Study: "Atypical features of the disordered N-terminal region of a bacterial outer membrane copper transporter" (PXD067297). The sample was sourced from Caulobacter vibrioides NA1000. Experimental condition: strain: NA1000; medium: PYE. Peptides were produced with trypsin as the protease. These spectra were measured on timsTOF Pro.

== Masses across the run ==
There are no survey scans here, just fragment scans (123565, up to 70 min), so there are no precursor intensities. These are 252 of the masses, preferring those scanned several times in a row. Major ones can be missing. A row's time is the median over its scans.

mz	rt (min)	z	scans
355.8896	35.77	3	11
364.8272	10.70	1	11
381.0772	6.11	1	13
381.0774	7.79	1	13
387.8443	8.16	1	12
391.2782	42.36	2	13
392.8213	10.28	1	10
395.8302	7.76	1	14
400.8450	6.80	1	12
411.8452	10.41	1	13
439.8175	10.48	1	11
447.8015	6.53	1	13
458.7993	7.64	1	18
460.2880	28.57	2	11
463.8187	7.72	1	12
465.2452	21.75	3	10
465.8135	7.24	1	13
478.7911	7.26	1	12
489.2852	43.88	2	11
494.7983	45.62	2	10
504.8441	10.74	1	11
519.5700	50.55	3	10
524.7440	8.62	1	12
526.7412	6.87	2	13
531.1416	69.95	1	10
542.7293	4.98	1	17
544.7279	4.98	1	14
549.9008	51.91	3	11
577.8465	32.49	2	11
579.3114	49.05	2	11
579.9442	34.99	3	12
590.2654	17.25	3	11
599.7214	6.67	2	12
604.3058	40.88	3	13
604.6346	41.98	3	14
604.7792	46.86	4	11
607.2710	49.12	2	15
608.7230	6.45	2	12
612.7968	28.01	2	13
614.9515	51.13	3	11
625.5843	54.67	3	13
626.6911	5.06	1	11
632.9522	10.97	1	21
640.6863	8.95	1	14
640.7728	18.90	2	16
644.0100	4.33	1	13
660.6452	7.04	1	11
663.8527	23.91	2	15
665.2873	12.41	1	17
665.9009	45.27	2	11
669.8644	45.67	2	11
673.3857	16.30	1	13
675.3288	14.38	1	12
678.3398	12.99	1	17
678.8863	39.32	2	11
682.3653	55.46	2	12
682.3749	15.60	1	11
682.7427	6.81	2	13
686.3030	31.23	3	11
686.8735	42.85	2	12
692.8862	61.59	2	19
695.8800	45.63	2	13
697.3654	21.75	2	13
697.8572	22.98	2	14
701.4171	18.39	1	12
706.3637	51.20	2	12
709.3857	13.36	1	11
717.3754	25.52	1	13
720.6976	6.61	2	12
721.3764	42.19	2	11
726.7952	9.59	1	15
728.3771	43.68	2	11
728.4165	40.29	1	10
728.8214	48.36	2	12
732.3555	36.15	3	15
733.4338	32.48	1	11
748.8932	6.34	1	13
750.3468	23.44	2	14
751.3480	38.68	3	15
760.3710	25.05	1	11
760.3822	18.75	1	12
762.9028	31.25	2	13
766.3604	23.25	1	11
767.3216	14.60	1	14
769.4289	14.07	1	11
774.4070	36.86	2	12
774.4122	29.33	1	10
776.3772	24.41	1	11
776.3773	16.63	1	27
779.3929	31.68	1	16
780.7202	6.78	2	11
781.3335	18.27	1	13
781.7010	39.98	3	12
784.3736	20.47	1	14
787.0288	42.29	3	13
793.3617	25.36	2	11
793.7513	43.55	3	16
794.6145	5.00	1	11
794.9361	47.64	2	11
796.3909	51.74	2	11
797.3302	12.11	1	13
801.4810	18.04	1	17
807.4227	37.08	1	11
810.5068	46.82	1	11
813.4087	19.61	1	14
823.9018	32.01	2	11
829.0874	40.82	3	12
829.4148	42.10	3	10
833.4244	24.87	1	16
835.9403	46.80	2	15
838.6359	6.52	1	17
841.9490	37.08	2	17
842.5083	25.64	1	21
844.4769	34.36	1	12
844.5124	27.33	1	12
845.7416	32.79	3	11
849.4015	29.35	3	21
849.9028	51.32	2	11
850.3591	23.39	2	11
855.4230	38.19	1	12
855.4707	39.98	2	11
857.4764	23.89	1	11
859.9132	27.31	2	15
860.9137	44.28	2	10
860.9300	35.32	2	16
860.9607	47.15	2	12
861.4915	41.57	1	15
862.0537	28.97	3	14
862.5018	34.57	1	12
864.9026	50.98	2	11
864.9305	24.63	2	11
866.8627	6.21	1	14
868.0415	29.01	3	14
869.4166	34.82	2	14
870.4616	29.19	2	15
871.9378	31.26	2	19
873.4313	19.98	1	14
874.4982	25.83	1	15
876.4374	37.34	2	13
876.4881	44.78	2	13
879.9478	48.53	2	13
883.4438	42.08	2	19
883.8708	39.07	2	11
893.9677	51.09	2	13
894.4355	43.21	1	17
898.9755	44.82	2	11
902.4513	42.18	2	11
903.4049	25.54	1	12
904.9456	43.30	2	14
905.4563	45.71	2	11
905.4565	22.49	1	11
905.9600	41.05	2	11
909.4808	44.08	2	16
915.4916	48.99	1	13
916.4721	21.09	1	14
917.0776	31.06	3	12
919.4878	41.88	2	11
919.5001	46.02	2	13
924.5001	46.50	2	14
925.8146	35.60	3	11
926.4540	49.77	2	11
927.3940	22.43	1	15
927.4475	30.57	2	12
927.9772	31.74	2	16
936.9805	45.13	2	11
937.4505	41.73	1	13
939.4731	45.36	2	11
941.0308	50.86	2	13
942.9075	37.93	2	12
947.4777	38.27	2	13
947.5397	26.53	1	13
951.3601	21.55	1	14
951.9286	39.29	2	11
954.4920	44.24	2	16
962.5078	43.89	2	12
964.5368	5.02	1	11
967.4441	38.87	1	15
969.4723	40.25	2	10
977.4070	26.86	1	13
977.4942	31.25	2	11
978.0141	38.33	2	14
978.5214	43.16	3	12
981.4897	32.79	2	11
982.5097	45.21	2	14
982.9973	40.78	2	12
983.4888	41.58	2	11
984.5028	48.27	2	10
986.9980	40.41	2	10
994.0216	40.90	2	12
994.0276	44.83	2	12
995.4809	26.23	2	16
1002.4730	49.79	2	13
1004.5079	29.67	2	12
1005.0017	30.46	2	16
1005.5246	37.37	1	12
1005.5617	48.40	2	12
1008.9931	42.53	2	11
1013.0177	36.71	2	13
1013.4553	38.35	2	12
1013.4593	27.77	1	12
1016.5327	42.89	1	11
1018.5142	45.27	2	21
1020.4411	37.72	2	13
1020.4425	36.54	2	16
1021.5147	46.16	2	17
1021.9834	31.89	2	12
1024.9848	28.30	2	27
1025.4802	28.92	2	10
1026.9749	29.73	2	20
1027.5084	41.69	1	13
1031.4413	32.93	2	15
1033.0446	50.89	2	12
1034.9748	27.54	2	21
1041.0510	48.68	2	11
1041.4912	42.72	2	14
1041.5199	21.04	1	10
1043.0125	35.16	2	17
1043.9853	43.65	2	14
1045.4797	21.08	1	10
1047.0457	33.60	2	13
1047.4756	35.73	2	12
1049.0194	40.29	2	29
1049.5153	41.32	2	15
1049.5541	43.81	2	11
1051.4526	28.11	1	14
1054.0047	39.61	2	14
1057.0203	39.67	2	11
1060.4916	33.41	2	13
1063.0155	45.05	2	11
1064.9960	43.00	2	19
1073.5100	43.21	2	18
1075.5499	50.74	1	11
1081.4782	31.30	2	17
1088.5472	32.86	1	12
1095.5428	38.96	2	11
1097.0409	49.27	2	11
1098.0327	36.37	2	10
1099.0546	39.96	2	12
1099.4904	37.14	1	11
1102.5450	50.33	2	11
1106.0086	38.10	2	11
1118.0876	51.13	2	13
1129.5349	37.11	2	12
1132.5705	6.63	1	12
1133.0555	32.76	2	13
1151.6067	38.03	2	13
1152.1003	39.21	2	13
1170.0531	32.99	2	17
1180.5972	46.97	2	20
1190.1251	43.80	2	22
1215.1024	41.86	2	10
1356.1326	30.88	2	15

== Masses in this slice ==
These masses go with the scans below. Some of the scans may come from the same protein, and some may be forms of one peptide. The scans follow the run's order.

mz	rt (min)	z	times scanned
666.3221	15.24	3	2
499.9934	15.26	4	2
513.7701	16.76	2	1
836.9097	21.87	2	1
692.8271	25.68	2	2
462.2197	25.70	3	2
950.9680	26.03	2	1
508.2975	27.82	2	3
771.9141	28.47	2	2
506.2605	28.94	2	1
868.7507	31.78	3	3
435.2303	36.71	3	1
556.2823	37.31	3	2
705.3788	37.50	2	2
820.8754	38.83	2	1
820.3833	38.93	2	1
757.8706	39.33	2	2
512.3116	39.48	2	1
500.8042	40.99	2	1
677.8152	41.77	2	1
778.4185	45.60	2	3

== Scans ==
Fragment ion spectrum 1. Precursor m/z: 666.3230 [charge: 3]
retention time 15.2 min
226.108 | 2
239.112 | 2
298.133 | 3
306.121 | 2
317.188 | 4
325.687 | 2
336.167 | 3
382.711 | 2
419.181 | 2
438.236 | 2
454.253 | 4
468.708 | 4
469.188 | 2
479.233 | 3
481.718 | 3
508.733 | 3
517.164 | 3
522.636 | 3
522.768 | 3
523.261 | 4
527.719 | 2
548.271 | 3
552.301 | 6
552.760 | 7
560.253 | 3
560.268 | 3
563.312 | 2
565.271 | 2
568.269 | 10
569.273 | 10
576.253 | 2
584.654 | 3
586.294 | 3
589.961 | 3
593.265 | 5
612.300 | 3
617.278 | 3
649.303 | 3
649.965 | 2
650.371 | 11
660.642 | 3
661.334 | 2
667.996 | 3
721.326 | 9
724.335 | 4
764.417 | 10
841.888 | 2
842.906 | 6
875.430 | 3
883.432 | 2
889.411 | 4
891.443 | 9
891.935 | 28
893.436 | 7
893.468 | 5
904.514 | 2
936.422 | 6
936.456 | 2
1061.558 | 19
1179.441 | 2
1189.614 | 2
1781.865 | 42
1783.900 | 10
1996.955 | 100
Identified fragments:
m/z 317.188: y3+ +AAR
m/z 454.253: y4+ +H
m/z 650.371: y6+ +PV
m/z 325.687: y6++
m/z 764.417: y7+ +N
m/z 382.711: y7++
m/z 893.468: y8+ +E
m/z 1061.558: y10+ +PA
m/z 1189.614: y11+ +Q
m/z 842.906: y15++
m/z 1781.865: y16+ +P
m/z 891.443: y16++
m/z 936.422: b8+
m/z 468.708: b8++
m/z 552.760: b10++ +PA
m/z 617.278: b11++ +E
m/z 438.236: y8-H2O++
m/z 522.768: y10-NH3++
m/z 586.294: y11-H2O++
m/z 508.733: b9-NH3++
m/z 660.642: p-NH3+++
m/z 1996.955: p+
m/z 336.167: PTH internal
m/z 593.265: PTHQE internal
m/z 721.326: PTHQEQ internal
Possible sequences:
* SQPTHQEQPAENPVHAAR (firm, 99%)
Source protein: Methyl-accepting chemotaxis protein (CCNA_02402, A0A0H3CAJ9)

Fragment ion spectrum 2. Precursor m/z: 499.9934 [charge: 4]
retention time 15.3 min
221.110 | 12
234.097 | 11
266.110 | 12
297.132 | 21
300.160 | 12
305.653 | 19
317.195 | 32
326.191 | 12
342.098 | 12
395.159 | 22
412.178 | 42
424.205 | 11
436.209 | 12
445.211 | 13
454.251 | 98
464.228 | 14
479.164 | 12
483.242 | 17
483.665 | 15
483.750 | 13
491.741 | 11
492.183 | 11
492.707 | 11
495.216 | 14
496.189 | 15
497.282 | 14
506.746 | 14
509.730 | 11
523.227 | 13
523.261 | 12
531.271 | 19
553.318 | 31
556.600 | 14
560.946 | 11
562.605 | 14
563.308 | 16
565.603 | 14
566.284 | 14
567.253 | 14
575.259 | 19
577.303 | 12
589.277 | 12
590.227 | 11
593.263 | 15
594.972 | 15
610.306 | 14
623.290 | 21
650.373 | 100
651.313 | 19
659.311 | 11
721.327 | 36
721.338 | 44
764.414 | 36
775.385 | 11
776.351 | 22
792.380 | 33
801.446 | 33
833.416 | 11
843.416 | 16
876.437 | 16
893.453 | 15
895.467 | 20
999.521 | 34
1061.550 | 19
The same neutral mass as scan 1, in a different charge state and at about the same time. The peaks in common include that scan's y3+, y4+, y6+, y7+, y8+ and y10+.
Identified fragments:
m/z 317.195: y3+ +AAR
m/z 454.251: y4+ +H
m/z 553.318: y5+ +V
m/z 650.373: y6+ +P
m/z 764.414: y7+ +N
m/z 893.453: y8+ +E
m/z 1061.550: y10+ +PA
m/z 531.271: y10++
m/z 792.380: y14++
m/z 876.437: y8-NH3+
m/z 651.313: y12-NH3++
m/z 412.178: PAEN internal
m/z 523.227: HQEQ internal
m/z 593.263: PTHQE internal
m/z 721.327: PTHQEQ internal
Possible sequences:
* SQPTHQEQPAENPVHAAR (good, 90%)
Source protein: Methyl-accepting chemotaxis protein (CCNA_02402, A0A0H3CAJ9)

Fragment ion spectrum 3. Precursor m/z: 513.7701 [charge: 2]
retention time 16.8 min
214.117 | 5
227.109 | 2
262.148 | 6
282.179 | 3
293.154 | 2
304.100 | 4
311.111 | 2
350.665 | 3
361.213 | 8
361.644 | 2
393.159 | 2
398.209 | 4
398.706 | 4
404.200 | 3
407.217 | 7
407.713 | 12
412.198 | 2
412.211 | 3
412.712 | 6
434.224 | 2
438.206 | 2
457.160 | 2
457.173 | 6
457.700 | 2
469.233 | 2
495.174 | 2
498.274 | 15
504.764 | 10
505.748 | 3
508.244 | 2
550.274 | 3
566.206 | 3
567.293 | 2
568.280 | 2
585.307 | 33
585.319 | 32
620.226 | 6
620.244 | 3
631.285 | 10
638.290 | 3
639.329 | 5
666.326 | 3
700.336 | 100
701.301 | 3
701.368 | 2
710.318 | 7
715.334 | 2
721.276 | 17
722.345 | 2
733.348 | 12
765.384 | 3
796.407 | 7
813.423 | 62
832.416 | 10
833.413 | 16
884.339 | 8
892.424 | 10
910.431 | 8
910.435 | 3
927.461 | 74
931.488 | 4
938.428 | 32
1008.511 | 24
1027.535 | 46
Identified fragments:
m/z 262.148: y2+ +SR
m/z 361.213: y3+ +V
m/z 498.274: y4+ +H
m/z 585.307: y5+ +S
m/z 293.154: y5++
m/z 700.336: y6+ +D
m/z 350.665: y6++
m/z 813.423: y7+ +L
m/z 407.217: y7++
m/z 927.461: y8+ +N
m/z 214.117: b2+ +VN
m/z 666.326: b6+
m/z 765.384: b7+ +V
m/z 567.293: y5-H2O+
m/z 568.280: y5-NH3+
m/z 796.407: y7-NH3+
m/z 398.209: y7-H2O++
m/z 398.706: y7-NH3++
m/z 910.435: y8-NH3+
m/z 504.764: p-H2O++
Possible sequences:
* VNLDSHVSR (firm, 99%)
Source protein: Cobaltochelatase subunit CobS (CCNA_03115, A0A0H3CCB1)

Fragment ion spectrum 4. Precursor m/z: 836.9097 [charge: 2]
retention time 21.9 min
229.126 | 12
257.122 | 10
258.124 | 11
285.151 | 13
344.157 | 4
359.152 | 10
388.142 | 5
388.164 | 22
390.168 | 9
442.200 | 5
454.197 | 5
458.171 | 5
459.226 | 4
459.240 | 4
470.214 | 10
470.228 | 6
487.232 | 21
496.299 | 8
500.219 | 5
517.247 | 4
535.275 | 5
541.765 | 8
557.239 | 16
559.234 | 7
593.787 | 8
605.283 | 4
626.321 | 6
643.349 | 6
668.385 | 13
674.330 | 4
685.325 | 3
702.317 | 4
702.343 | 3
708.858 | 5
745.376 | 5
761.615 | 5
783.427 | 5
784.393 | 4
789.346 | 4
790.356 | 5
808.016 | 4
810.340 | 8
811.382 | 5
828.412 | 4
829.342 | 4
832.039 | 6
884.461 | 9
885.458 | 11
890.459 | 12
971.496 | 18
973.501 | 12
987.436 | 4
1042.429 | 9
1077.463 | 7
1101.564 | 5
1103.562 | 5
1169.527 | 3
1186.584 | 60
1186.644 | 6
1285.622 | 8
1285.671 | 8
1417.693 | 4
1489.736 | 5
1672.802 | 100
Identified fragments:
m/z 496.299: y4+
m/z 668.385: y6+ +AT
m/z 884.461: y8+ +TD
m/z 971.496: y9+ +S
m/z 1186.584: y11+ +SQ
m/z 593.787: y11++
m/z 1285.671: y12+ +V
m/z 708.858: y13++ +M
m/z 257.122: b3+ +NAA
m/z 388.164: b4+ +M
m/z 487.232: b5+ +V
m/z 702.317: b7+ +SQ
m/z 789.346: b8+ +S
m/z 541.765: y10-NH3++
m/z 470.214: b5-NH3+
m/z 557.239: b6-NH3+
m/z 987.436: b10-H2O+
m/z 229.126: a3+
m/z 459.240: a5+
m/z 674.330: a7+
m/z 1672.802: p+
Possible sequences:
* NAAMVSQSTDATHALR (good, 90%)
Source protein: Methyl-accepting chemotaxis protein (CCNA_02402, A0A0H3CAJ9)

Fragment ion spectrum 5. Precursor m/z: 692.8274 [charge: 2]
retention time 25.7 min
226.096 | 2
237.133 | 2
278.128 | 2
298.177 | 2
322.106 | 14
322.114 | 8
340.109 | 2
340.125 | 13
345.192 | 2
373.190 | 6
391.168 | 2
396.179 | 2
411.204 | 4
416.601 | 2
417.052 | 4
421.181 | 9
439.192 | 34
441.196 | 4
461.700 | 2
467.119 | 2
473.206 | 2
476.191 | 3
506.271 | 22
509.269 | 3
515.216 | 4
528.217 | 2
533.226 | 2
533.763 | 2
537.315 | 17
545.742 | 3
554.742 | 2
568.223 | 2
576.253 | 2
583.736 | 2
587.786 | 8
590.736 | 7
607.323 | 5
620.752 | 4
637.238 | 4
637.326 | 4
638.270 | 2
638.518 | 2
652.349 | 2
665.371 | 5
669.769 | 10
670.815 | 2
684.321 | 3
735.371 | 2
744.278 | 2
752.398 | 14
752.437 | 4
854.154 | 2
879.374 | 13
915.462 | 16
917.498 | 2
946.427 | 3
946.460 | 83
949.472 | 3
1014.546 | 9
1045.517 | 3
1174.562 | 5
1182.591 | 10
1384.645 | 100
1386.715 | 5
Identified fragments:
m/z 506.271: y4+
m/z 946.460: y8+
m/z 1045.517: y9+ +V
m/z 1182.591: y10+ +H
m/z 340.125: b3+ +DSH
m/z 439.192: b4+ +V
m/z 879.374: b8+
m/z 322.114: b3-H2O+
m/z 421.181: b4-H2O+
m/z 684.321: p-NH3++
m/z 1384.645: p+
m/z 441.196: PDID internal
Possible sequences:
* DSHVPDIDPAYR (good, 90%)
Source protein: Cobaltochelatase subunit CobS (CCNA_03115, A0A0H3CCB1)

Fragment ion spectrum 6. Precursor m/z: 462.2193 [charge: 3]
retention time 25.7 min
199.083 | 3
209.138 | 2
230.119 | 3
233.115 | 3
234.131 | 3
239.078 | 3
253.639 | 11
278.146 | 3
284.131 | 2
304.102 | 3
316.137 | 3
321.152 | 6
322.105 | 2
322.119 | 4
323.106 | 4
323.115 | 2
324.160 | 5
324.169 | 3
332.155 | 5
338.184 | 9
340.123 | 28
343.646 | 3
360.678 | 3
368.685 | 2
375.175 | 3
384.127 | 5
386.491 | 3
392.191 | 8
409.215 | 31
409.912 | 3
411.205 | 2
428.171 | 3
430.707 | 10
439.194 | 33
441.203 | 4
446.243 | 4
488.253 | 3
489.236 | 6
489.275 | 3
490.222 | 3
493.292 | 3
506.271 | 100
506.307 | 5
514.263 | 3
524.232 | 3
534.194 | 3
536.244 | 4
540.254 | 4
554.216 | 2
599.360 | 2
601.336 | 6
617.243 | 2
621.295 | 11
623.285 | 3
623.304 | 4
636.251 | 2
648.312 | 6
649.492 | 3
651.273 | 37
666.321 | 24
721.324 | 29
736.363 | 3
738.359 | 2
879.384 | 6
The same neutral mass as scan 5, at another charge and at about the same time. Shared peaks include that scan's b3+, b4+, b8+ and y4+.
Identified fragments:
m/z 338.184: y2+ +YR
m/z 409.215: y3+ +A
m/z 506.271: y4+ +P
m/z 253.639: y4++
m/z 621.295: y5+ +D
m/z 340.123: b3+ +DSH
m/z 439.194: b4+ +V
m/z 536.244: b5+ +P
m/z 651.273: b6+ +D
m/z 879.384: b8+ +ID
m/z 524.232: b10++ +PA
m/z 321.152: y2-NH3+
m/z 392.191: y3-NH3+
m/z 489.236: y4-NH3+
m/z 514.263: y9-H2O++
m/z 322.119: b3-H2O+
Possible sequences:
* DSHVPDIDPAYR (firm, 99%)
Source protein: Cobaltochelatase subunit CobS (CCNA_03115, A0A0H3CCB1)

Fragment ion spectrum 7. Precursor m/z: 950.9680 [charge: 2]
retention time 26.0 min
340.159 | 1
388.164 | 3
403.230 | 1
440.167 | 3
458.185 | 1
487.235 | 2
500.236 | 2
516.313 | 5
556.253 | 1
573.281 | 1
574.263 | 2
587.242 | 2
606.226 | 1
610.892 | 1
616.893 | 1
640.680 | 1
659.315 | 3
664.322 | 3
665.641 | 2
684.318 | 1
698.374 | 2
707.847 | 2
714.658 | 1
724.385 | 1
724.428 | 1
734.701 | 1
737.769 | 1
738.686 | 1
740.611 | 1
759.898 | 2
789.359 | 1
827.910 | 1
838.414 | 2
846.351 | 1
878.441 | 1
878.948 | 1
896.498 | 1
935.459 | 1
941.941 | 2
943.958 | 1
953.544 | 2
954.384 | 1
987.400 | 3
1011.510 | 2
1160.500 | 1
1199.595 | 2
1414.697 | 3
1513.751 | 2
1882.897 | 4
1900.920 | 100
Against scan 4, this peptide measures about 228.12 Da heavier. Recurring here: scan 4's b4+, b5+ and b8+. Shifted by that mass, divided by the ion's charge: that scan's y6+ to 896.498 (y8+ here), y9+ to 1199.595 (y11+ here), y11+ to 1414.697 (y13+ here), y11++ to 707.847 (y13++ here).
Identified fragments:
m/z 403.230: y3+ +RVE
m/z 516.313: y4+ +L
m/z 896.498: y8+
m/z 1011.510: y9+ +D
m/z 1199.595: y11+ +ST
m/z 664.322: y12++ +Q
m/z 1414.697: y13+ +S
m/z 707.847: y13++
m/z 1513.751: y14+ +V
m/z 388.164: b4+
m/z 487.235: b5+ +V
m/z 574.263: b6+ +S
m/z 789.359: b8+ +QS
m/z 827.910: b16++
m/z 556.253: b6-H2O+
m/z 684.318: b7-H2O+
m/z 987.400: b10-H2O+
m/z 1160.500: b12-NH3+
m/z 941.941: p-H2O++
m/z 1900.920: p+
Possible sequences:
* NAAMVSQSTDATHALRVE (firm, 99%)
Source protein: Methyl-accepting chemotaxis protein (CCNA_02402, A0A0H3CAJ9)

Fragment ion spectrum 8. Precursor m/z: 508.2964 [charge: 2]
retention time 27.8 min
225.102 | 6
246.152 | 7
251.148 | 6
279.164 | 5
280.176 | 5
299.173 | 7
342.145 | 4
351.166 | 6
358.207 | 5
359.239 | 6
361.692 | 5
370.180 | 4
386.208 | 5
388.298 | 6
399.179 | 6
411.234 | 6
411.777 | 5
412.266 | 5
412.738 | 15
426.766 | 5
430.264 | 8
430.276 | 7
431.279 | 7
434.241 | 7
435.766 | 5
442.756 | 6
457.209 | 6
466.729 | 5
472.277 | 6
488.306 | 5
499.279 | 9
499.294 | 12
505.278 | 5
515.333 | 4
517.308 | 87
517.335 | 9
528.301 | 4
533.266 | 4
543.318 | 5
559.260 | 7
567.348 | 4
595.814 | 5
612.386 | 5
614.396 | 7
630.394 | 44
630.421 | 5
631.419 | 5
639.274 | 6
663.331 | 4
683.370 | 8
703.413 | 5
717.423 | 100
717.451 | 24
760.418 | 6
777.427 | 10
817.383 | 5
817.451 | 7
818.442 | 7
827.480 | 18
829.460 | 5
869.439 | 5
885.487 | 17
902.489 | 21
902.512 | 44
Identified fragments:
m/z 246.152: y2+ +AR
m/z 359.239: y3+ +L
m/z 430.276: y4+ +A
m/z 517.308: y5+ +S
m/z 630.394: y6+ +L
m/z 717.423: y7+ +S
m/z 902.512: y9+ +GQ
m/z 299.173: b3+ +LGQ
m/z 386.208: b4+ +S
m/z 499.294: b5+ +L
m/z 412.266: y4-H2O+
m/z 612.386: y6-H2O+
m/z 827.480: y8-H2O+
m/z 885.487: y9-NH3+
m/z 442.756: y9-H2O++
m/z 358.207: a4+
Possible sequences:
* LGQSLSALAR (firm, 99%)
Source protein: MarR-family transcriptional regulator (CCNA_01913, A0A0H3C8H9)

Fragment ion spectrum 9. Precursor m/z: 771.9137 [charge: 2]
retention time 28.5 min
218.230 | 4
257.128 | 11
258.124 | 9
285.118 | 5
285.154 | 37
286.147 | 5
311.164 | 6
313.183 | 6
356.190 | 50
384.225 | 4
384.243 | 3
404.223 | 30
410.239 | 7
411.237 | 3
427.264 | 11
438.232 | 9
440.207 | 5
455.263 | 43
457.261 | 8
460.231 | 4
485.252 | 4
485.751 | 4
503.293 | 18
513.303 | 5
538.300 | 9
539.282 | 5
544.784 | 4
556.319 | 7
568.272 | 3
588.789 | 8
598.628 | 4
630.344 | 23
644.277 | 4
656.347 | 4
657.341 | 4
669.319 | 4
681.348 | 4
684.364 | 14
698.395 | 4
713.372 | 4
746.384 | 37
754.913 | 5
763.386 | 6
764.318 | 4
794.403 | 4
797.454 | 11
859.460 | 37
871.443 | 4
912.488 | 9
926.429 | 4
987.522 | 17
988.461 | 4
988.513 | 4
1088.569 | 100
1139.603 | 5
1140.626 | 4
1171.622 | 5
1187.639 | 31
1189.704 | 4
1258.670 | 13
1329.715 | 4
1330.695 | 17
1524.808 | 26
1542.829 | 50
Identified fragments:
m/z 404.223: y3+ +TQR
m/z 503.293: y4+ +V
m/z 746.384: y6+ +DQ
m/z 859.460: y7+ +L
m/z 987.522: y8+ +Q
m/z 1088.569: y9+ +T
m/z 544.784: y9++
m/z 1187.639: y10+ +V
m/z 1258.670: y11+ +A
m/z 1329.715: y12+ +A
m/z 285.154: b3+ +VNA
m/z 356.190: b4+ +A
m/z 455.263: b5+ +V
m/z 556.319: b6+ +T
m/z 684.364: b7+ +Q
m/z 797.454: b8+ +L
m/z 912.488: b9+ +D
m/z 1139.603: b11+ +QV
m/z 286.147: y2-NH3+
m/z 485.252: y8-H2O++
m/z 485.751: y8-NH3++
m/z 656.347: y12-H2O++
m/z 713.372: y13-H2O++
m/z 438.232: b5-NH3+
m/z 538.300: b6-H2O+
m/z 539.282: b6-NH3+
m/z 427.264: a5+
m/z 1542.829: p+
Possible sequences:
* VNAAVTQLDQVTQR (firm, 99%)
Source protein: Methyl-accepting chemotaxis protein (CCNA_02402, A0A0H3CAJ9)

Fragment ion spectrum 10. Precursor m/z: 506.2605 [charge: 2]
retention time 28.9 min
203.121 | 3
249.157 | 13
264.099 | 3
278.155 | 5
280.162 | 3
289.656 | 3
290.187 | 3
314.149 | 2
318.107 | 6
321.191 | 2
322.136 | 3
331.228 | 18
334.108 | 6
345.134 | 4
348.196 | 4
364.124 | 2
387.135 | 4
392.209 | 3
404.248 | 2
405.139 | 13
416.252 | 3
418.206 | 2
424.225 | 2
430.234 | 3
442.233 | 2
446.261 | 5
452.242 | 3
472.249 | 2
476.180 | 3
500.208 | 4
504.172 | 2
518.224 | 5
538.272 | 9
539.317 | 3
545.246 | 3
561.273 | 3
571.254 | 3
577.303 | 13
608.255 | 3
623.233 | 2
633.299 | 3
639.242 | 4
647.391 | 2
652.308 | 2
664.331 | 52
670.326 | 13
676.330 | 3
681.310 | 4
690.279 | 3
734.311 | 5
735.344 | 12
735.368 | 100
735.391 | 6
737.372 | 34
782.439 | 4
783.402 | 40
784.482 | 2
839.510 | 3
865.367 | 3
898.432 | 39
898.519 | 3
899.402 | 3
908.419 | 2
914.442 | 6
Identified fragments:
m/z 331.228: y3+ +ALK
m/z 446.261: y4+ +D
m/z 577.303: y5+ +M
m/z 664.331: y6+ +S
m/z 735.368: y7+ +A
m/z 898.432: y8+ +Y
m/z 348.196: b3+ +LYA
m/z 734.311: b7-H2O+
m/z 249.157: a2+
m/z 322.136: YAS internal
m/z 334.108: SMD internal
Possible sequences:
* LYASMDALK (firm, 99%)
Source protein: ABM family monooxygenase (CCNA_02216, A0A0H3CA45)

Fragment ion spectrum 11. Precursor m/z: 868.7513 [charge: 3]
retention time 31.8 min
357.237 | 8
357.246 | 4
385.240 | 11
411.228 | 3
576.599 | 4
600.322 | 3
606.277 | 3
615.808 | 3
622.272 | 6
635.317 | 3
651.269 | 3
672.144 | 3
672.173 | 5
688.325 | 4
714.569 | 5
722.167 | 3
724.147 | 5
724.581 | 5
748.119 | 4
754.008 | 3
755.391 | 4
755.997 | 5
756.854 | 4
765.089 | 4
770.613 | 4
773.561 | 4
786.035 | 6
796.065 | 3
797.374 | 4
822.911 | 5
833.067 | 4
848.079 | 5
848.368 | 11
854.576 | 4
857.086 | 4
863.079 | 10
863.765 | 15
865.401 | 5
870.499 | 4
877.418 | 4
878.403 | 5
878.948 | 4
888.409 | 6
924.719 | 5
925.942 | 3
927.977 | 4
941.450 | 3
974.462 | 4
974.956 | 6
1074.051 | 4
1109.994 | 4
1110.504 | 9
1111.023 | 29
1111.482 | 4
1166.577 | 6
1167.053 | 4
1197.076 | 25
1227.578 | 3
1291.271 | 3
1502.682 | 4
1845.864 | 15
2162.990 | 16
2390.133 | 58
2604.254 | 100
Identified fragments:
m/z 848.368: y7+
m/z 688.325: y12++
m/z 756.854: y13++ +H
m/z 1845.864: y16+ +GLY
m/z 2162.990: y19+ +DTT
m/z 1110.504: y20++ +G
m/z 1167.053: y21++ +L
m/z 2390.133: y22+ +G
m/z 797.374: y22+++
m/z 385.240: b4+
m/z 878.948: b17++
m/z 863.079: p-NH3+++
m/z 2604.254: p+
Possible sequences:
* TIGLGDTTGLYHGTQQINQGQMDR (good, 90%)
Source protein: Cobaltochelatase subunit CobS (CCNA_03115, A0A0H3CCB1)

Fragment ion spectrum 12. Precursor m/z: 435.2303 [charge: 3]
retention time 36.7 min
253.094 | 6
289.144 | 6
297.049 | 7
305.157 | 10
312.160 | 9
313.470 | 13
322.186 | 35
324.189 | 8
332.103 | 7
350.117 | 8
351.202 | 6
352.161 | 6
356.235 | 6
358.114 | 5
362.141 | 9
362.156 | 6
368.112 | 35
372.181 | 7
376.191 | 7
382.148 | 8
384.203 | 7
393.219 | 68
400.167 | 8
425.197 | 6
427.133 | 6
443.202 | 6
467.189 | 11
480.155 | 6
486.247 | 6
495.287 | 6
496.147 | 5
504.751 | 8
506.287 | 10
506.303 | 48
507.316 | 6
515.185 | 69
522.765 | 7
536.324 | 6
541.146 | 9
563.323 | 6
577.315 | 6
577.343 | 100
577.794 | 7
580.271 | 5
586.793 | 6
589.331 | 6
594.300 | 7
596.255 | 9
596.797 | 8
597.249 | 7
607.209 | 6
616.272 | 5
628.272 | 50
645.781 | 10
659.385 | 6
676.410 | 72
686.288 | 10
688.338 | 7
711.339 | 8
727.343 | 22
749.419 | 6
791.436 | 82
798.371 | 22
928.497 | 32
Identified fragments:
m/z 322.186: y2+ +FR
m/z 393.219: y3+ +A
m/z 506.303: y4+ +L
m/z 577.343: y5+ +A
m/z 676.410: y6+ +V
m/z 791.436: y7+ +D
m/z 928.497: y8+ +H
m/z 376.191: b3+ +IFD
m/z 628.272: b5+ +HD
m/z 727.343: b6+ +V
m/z 798.371: b7+ +A
m/z 305.157: y2-NH3+
m/z 659.385: y6-NH3+
m/z 586.793: y10-H2O++
m/z 253.094: DH internal
m/z 352.161: HDV internal
m/z 467.189: DHDV internal
m/z 515.185: FDHD internal
Possible sequences:
* IFDHDVALAFR (firm, 99%)
Source protein: Cobaltochelatase subunit CobS (CCNA_03115, A0A0H3CCB1)

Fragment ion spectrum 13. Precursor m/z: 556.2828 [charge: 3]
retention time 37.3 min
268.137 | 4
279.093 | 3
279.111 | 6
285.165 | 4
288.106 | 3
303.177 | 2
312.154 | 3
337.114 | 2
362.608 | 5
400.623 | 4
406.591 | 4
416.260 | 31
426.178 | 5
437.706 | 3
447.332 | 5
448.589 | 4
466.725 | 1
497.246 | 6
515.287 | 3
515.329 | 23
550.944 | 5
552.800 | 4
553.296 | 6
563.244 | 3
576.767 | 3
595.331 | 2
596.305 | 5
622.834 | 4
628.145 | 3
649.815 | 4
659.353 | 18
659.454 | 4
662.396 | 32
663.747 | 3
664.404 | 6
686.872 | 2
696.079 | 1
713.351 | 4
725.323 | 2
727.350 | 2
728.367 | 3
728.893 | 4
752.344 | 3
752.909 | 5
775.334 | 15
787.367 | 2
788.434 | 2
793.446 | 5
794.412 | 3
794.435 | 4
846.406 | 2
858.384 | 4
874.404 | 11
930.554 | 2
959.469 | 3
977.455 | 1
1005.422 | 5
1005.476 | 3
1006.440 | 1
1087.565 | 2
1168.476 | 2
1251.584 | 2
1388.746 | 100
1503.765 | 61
Identified fragments:
m/z 303.177: y2+ +QR
m/z 416.260: y3+ +I
m/z 515.329: y4+ +V
m/z 662.396: y5+ +F
m/z 793.446: y6+ +M
m/z 552.800: y9++ +PDV
m/z 659.353: y11++ +GR
m/z 1388.746: y12+ +A
m/z 1503.765: y13+ +D
m/z 279.093: b2+ +YD
m/z 775.334: b7+
m/z 874.404: b8+ +V
m/z 437.706: b8++
m/z 576.767: b10++ +MF
m/z 1251.584: b11+ +V
m/z 285.165: y2-H2O+
m/z 1087.565: y9-NH3+
m/z 846.406: a8+
m/z 312.154: PDV internal
Possible sequences:
* YDAGRPDVMFVIQR (firm, 99%)
Source protein: Cobaltochelatase subunit CobS (CCNA_03115, A0A0H3CCB1)

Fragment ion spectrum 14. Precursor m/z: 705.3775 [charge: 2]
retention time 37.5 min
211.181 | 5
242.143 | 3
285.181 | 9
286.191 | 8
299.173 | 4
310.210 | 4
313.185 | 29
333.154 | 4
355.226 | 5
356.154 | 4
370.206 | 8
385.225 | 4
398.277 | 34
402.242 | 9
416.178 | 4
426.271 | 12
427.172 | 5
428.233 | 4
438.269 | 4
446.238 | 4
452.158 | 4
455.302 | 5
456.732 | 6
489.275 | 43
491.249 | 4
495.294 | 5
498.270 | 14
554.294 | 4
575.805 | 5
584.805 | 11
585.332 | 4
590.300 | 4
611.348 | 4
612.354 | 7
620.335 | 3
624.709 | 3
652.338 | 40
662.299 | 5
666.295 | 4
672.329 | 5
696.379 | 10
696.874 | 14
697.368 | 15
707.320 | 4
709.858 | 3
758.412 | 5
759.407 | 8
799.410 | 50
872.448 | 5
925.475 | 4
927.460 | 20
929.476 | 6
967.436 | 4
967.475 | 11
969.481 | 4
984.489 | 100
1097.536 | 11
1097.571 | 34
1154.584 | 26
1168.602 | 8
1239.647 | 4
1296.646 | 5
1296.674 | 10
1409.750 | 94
Identified fragments:
m/z 402.242: y3+ +QVR
m/z 489.275: y4+ +S
m/z 652.338: y5+ +Y
m/z 799.410: y6+ +F
m/z 927.460: y7+ +Q
m/z 984.489: y8+ +G
m/z 1097.571: y9+ +L
m/z 1168.602: y10+ +A
m/z 584.805: y10++
m/z 1239.647: y11+ +A
m/z 620.335: y11++
m/z 1296.674: y12+ +G
m/z 313.185: b4+
m/z 426.271: b5+ +L
m/z 611.348: b7+ +GQ
m/z 758.412: b8+ +F
m/z 385.225: y3-NH3+
m/z 967.475: y8-NH3+
m/z 575.805: y10-H2O++
m/z 398.277: a5+
m/z 696.379: p-H2O++
m/z 696.874: p-NH3++
m/z 1409.750: p+
m/z 333.154: GQF internal
m/z 370.206: ALGQ internal
m/z 446.238: LGQF internal
Possible sequences:
* IGAALGQFYSQVR (firm, 99%)
Source protein: Methyl-accepting chemotaxis protein (CCNA_02402, A0A0H3CAJ9)

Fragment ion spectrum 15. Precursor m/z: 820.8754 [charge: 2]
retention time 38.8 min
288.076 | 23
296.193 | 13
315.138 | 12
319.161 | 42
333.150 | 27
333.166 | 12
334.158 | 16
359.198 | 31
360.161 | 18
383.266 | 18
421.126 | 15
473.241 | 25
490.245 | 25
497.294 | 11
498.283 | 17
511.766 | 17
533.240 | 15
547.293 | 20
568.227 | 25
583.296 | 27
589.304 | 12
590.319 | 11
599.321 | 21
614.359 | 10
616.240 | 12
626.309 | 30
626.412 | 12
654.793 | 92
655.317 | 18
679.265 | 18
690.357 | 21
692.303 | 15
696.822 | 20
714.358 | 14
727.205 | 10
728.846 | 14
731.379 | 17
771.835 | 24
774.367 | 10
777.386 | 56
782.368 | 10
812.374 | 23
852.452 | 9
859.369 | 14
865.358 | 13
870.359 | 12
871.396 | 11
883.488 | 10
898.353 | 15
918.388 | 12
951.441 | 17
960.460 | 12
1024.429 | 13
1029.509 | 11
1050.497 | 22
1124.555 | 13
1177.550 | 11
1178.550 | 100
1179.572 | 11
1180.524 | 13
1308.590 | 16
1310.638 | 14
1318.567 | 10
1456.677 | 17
Identified fragments:
m/z 359.198: y3+ +SPR
m/z 490.245: y4+ +M
m/z 589.304: y5+ +V
m/z 690.357: y6+ +T
m/z 777.386: y7+ +S
m/z 1177.550: y11+
m/z 1308.590: y12+ +M
m/z 654.793: y12++
m/z 333.150: b3+ +NAF
m/z 315.138: b3-H2O+
m/z 812.374: p-NH3++
Possible sequences:
* NAFMN(+0.98)GDISTVMSPR (good, 95%)
Source protein: Cobaltochelatase subunit CobS (CCNA_03115, A0A0H3CCB1)

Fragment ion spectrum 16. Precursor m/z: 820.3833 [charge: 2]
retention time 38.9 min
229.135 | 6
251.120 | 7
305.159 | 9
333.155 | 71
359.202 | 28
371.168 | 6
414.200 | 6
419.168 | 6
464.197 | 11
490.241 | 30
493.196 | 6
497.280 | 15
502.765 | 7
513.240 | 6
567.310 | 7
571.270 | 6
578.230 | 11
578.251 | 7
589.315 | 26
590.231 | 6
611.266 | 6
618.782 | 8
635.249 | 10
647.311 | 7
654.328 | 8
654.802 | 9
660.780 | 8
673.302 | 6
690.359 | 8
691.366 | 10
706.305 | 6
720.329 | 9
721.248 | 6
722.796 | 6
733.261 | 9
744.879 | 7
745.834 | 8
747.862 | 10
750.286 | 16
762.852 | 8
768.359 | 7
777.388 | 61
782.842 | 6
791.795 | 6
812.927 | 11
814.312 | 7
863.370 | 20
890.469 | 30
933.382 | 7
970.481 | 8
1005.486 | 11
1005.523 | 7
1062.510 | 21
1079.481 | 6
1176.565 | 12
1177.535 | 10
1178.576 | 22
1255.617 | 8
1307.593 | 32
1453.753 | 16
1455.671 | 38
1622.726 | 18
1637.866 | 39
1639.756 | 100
Compared with scan 15, the neutral mass is about 0.98 Da lighter. Recurring here: that scan's b3+, y3+, y4+, y5+, y6+ and y7+. Moved by the same mass: that scan's y11+ to 1176.565, y12+ to 1307.593.
Identified fragments:
m/z 359.202: y3+ +SPR
m/z 490.241: y4+ +M
m/z 589.315: y5+ +V
m/z 690.359: y6+ +T
m/z 777.388: y7+ +S
m/z 890.469: y8+ +I
m/z 1005.486: y9+ +D
m/z 1062.510: y10+ +G
m/z 1176.565: y11+ +N
m/z 1307.593: y12+ +M
m/z 333.155: b3+ +NAF
m/z 464.197: b4+ +M
m/z 578.230: b5+ +N
m/z 635.249: b6+ +G
m/z 750.286: b7+ +D
m/z 863.370: b8+ +I
m/z 733.261: b7-NH3+
m/z 933.382: b9-NH3+
m/z 305.159: a3+
m/z 1639.756: p+
Possible sequences:
* NAFMNGDISTVMSPR (firm, 99%)
Source protein: Cobaltochelatase subunit CobS (CCNA_03115, A0A0H3CCB1)

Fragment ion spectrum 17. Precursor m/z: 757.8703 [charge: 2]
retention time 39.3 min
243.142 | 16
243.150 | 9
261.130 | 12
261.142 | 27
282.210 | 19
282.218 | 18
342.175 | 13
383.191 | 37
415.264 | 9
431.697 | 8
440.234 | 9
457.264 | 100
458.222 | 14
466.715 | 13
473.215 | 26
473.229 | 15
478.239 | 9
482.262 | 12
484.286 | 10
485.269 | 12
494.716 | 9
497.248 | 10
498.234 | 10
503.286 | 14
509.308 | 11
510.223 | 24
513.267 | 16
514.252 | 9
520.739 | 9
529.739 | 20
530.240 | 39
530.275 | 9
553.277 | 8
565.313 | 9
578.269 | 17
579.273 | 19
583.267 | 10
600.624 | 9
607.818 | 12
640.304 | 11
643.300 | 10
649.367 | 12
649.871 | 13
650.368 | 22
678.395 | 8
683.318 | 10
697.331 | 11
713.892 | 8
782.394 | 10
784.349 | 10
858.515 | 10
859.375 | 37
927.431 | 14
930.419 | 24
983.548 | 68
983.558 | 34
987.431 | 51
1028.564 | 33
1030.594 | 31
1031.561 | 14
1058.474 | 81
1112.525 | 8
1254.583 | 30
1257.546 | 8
Identified fragments:
m/z 261.142: y2+ +IE
m/z 457.264: y4+ +PV
m/z 342.175: b5+
m/z 473.215: b6+ +M
m/z 530.240: b7+ +G
m/z 859.375: b10+ +PTM
m/z 930.419: b11+ +A
m/z 987.431: b12+ +G
m/z 1058.474: b13+ +A
m/z 1254.583: b15+ +PV
Possible sequences:
* AAGAAMGPTMAGAPVIE (firm, 99%)
Source protein: ABM family monooxygenase (CCNA_02216, A0A0H3CA45)

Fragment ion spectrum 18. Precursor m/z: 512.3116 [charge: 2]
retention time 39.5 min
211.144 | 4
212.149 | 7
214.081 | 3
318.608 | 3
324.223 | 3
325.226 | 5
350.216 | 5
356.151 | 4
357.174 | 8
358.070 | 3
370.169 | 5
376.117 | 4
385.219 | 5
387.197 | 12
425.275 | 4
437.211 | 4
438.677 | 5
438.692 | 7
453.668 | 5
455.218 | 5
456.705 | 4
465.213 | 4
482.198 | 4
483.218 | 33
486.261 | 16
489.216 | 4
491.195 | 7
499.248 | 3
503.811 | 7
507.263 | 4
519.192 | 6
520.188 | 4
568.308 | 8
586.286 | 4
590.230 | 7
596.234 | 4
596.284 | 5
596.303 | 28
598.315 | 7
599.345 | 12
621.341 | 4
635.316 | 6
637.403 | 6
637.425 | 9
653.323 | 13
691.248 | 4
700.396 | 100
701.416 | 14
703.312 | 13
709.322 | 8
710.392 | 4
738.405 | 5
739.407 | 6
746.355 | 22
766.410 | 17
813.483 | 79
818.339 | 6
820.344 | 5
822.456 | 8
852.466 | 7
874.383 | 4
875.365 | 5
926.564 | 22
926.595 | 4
Identified fragments:
m/z 387.197: y3+ +PDR
m/z 486.261: y4+ +V
m/z 599.345: y5+ +L
m/z 700.396: y6+ +T
m/z 813.483: y7+ +I
m/z 926.564: y8+ +L
m/z 211.144: b2+ +PL
m/z 324.223: b3+ +I
m/z 425.275: b4+ +T
m/z 637.425: b6+ +LV
m/z 370.169: y3-NH3+
Possible sequences:
* PLITLVPDR (firm, 99%)
Source protein: Cobaltochelatase subunit CobS (CCNA_03115, A0A0H3CCB1)

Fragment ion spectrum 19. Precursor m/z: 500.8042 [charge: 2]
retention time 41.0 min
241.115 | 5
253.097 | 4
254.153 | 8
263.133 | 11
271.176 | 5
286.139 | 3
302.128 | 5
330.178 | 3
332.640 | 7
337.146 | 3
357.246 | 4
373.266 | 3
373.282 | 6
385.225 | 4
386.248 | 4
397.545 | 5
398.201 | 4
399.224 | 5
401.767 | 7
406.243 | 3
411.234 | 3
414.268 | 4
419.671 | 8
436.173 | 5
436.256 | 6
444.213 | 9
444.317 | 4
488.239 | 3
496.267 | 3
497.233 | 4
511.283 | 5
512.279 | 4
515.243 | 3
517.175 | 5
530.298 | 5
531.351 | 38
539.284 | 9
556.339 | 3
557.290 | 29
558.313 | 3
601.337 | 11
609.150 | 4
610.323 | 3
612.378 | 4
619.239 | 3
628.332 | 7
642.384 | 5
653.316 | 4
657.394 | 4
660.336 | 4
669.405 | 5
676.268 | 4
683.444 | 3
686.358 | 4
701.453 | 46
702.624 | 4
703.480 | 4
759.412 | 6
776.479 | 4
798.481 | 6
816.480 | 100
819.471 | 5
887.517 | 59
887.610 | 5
Identified fragments:
m/z 373.282: y3+ +LIK
m/z 444.317: y4+ +A
m/z 531.351: y5+ +S
m/z 701.453: y7+ +GL
m/z 816.480: y8+ +D
m/z 887.517: y9+ +A
m/z 557.290: b6+
m/z 628.332: b7+ +A
m/z 683.444: y7-H2O+
m/z 539.284: b6-H2O+
m/z 610.323: b7-H2O+
m/z 286.139: DGL internal
Possible sequences:
* LADGLSALIK (firm, 99%)
Source protein: Methyl-accepting chemotaxis protein (CCNA_02402, A0A0H3CAJ9)

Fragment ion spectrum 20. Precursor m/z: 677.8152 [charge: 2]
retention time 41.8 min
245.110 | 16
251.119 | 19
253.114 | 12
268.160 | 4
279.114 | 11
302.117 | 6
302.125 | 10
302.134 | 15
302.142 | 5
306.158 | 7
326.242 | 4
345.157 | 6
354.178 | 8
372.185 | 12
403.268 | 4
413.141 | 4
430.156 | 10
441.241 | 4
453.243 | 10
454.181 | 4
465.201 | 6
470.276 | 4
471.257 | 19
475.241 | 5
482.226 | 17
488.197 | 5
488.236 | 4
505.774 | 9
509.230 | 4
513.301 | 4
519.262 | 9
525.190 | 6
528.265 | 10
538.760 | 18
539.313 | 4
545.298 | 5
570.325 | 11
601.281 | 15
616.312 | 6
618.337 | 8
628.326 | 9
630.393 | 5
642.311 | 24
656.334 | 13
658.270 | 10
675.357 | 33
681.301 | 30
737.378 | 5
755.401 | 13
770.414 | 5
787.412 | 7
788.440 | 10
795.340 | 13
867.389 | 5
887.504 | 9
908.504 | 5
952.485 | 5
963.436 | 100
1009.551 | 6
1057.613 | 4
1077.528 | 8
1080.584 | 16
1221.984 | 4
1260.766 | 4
Identified fragments:
m/z 306.158: y2+ +MR
m/z 681.301: y5+ +PYD
m/z 795.340: y6+ +N
m/z 963.436: y8+ +PA
m/z 482.226: y8++
m/z 538.760: y9++ +L
m/z 279.114: b2+ +MF
m/z 251.119: a2+
Possible sequences:
* MFLPANPYDMR (firm, 99%)
Source protein: MarR-family transcriptional regulator (CCNA_01913, A0A0H3C8H9)

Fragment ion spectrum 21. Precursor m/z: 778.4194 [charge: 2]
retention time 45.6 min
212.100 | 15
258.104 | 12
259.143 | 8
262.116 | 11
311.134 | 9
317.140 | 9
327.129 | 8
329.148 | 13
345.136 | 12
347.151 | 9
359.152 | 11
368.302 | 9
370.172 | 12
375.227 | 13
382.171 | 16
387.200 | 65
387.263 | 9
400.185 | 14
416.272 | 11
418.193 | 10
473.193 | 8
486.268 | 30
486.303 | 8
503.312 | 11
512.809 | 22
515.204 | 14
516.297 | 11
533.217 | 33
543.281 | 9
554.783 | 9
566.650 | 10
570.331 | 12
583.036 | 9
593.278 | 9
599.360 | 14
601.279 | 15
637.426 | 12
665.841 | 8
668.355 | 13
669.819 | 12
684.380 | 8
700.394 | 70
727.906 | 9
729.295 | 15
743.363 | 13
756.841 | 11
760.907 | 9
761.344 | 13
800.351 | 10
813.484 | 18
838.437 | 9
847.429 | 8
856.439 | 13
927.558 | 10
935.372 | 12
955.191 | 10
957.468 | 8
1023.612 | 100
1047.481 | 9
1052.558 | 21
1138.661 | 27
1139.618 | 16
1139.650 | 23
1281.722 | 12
Relative to scan 18, the neutral mass is about 532.22 Da heavier. Shared peaks include that scan's y3+, y4+, y6+ and y7+. Shifted by that mass: scan 18's b2+ to 743.363 (b8+ here), b3+ to 856.439 (b9+ here).
Identified fragments:
m/z 387.200: y3+ +PDR
m/z 486.268: y4+ +V
m/z 599.360: y5+ +L
m/z 700.394: y6+ +T
m/z 813.484: y7+ +I
m/z 1023.612: y9+ +PL
m/z 1138.661: y10+ +D
m/z 684.380: y13++ +SAA
m/z 727.906: y14++ +S
m/z 347.151: b4+
m/z 418.193: b5+ +A
m/z 533.217: b6+ +D
m/z 743.363: b8+ +PL
m/z 856.439: b9+ +I
m/z 370.172: y3-NH3+
m/z 503.312: y9-H2O++
m/z 258.104: b3-H2O+
m/z 329.148: b4-H2O+
m/z 400.185: b5-H2O+
m/z 515.204: b6-H2O+
m/z 838.437: b9-H2O+
m/z 1052.558: b11-H2O+
m/z 637.426: PLITLV internal
Possible sequences:
* TSSAADPLITLVPDR (firm, 99%)
Source protein: Cobaltochelatase subunit CobS (CCNA_03115, A0A0H3CCB1)

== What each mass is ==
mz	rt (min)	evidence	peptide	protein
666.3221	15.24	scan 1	SQPTHQEQPAENPVHAAR	Methyl-accepting chemotaxis protein (A0A0H3CAJ9)
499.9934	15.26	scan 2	SQPTHQEQPAENPVHAAR	Methyl-accepting chemotaxis protein (A0A0H3CAJ9)
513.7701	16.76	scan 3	VNLDSHVSR	Cobaltochelatase subunit CobS (A0A0H3CCB1)
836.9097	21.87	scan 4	NAAMVSQSTDATHALR	Methyl-accepting chemotaxis protein (A0A0H3CAJ9)
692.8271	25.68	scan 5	DSHVPDIDPAYR	Cobaltochelatase subunit CobS (A0A0H3CCB1)
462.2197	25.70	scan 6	DSHVPDIDPAYR	Cobaltochelatase subunit CobS (A0A0H3CCB1)
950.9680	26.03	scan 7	NAAMVSQSTDATHALRVE	Methyl-accepting chemotaxis protein (A0A0H3CAJ9)
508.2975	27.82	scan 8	LGQSLSALAR	MarR-family transcriptional regulator (A0A0H3C8H9)
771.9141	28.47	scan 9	VNAAVTQLDQVTQR	Methyl-accepting chemotaxis protein (A0A0H3CAJ9)
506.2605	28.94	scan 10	LYASMDALK	ABM family monooxygenase (A0A0H3CA45)
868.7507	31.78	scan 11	TIGLGDTTGLYHGTQQINQGQMDR	Cobaltochelatase subunit CobS (A0A0H3CCB1)
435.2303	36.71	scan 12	IFDHDVALAFR	Cobaltochelatase subunit CobS (A0A0H3CCB1)
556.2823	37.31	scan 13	YDAGRPDVMFVIQR	Cobaltochelatase subunit CobS (A0A0H3CCB1)
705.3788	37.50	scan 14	IGAALGQFYSQVR	Methyl-accepting chemotaxis protein (A0A0H3CAJ9)
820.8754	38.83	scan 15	NAFMN(+0.98)GDISTVMSPR	Cobaltochelatase subunit CobS (A0A0H3CCB1)
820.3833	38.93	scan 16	NAFMNGDISTVMSPR	Cobaltochelatase subunit CobS (A0A0H3CCB1)
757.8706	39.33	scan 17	AAGAAMGPTMAGAPVIE	ABM family monooxygenase (A0A0H3CA45)
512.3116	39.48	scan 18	PLITLVPDR	Cobaltochelatase subunit CobS (A0A0H3CCB1)
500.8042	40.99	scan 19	LADGLSALIK	Methyl-accepting chemotaxis protein (A0A0H3CAJ9)
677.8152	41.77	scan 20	MFLPANPYDMR	MarR-family transcriptional regulator (A0A0H3C8H9)
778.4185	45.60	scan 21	TSSAADPLITLVPDR	Cobaltochelatase subunit CobS (A0A0H3CCB1)

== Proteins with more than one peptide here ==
- Scans 1, 2, 4, 7, 9, 14 and 19: 6 peptides of Methyl-accepting chemotaxis protein (CCNA_02402, A0A0H3CAJ9). These scans cover residues 35-47, 139-148, 438-469 and 486-503 of its 514 residues.
- Scans 3, 5, 6, 11, 12, 13, 15, 16, 18 and 21: 8 peptides of Cobaltochelatase subunit CobS (CCNA_03115, A0A0H3CCB1). These scans cover residues 7-21, 44-55, 102-110, 150-163, 194-217, 264-278 and 289-299 of its 336 residues.
- Scans 8 and 20: 2 peptides of MarR-family transcriptional regulator (CCNA_01913, A0A0H3C8H9). These scans cover residues 1-11 and 87-96 of its 126 residues.
- Scans 10 and 17: 2 peptides of ABM family monooxygenase (CCNA_02216, A0A0H3CA45). These scans cover residues 56-64 and 74-90 of its 96 residues.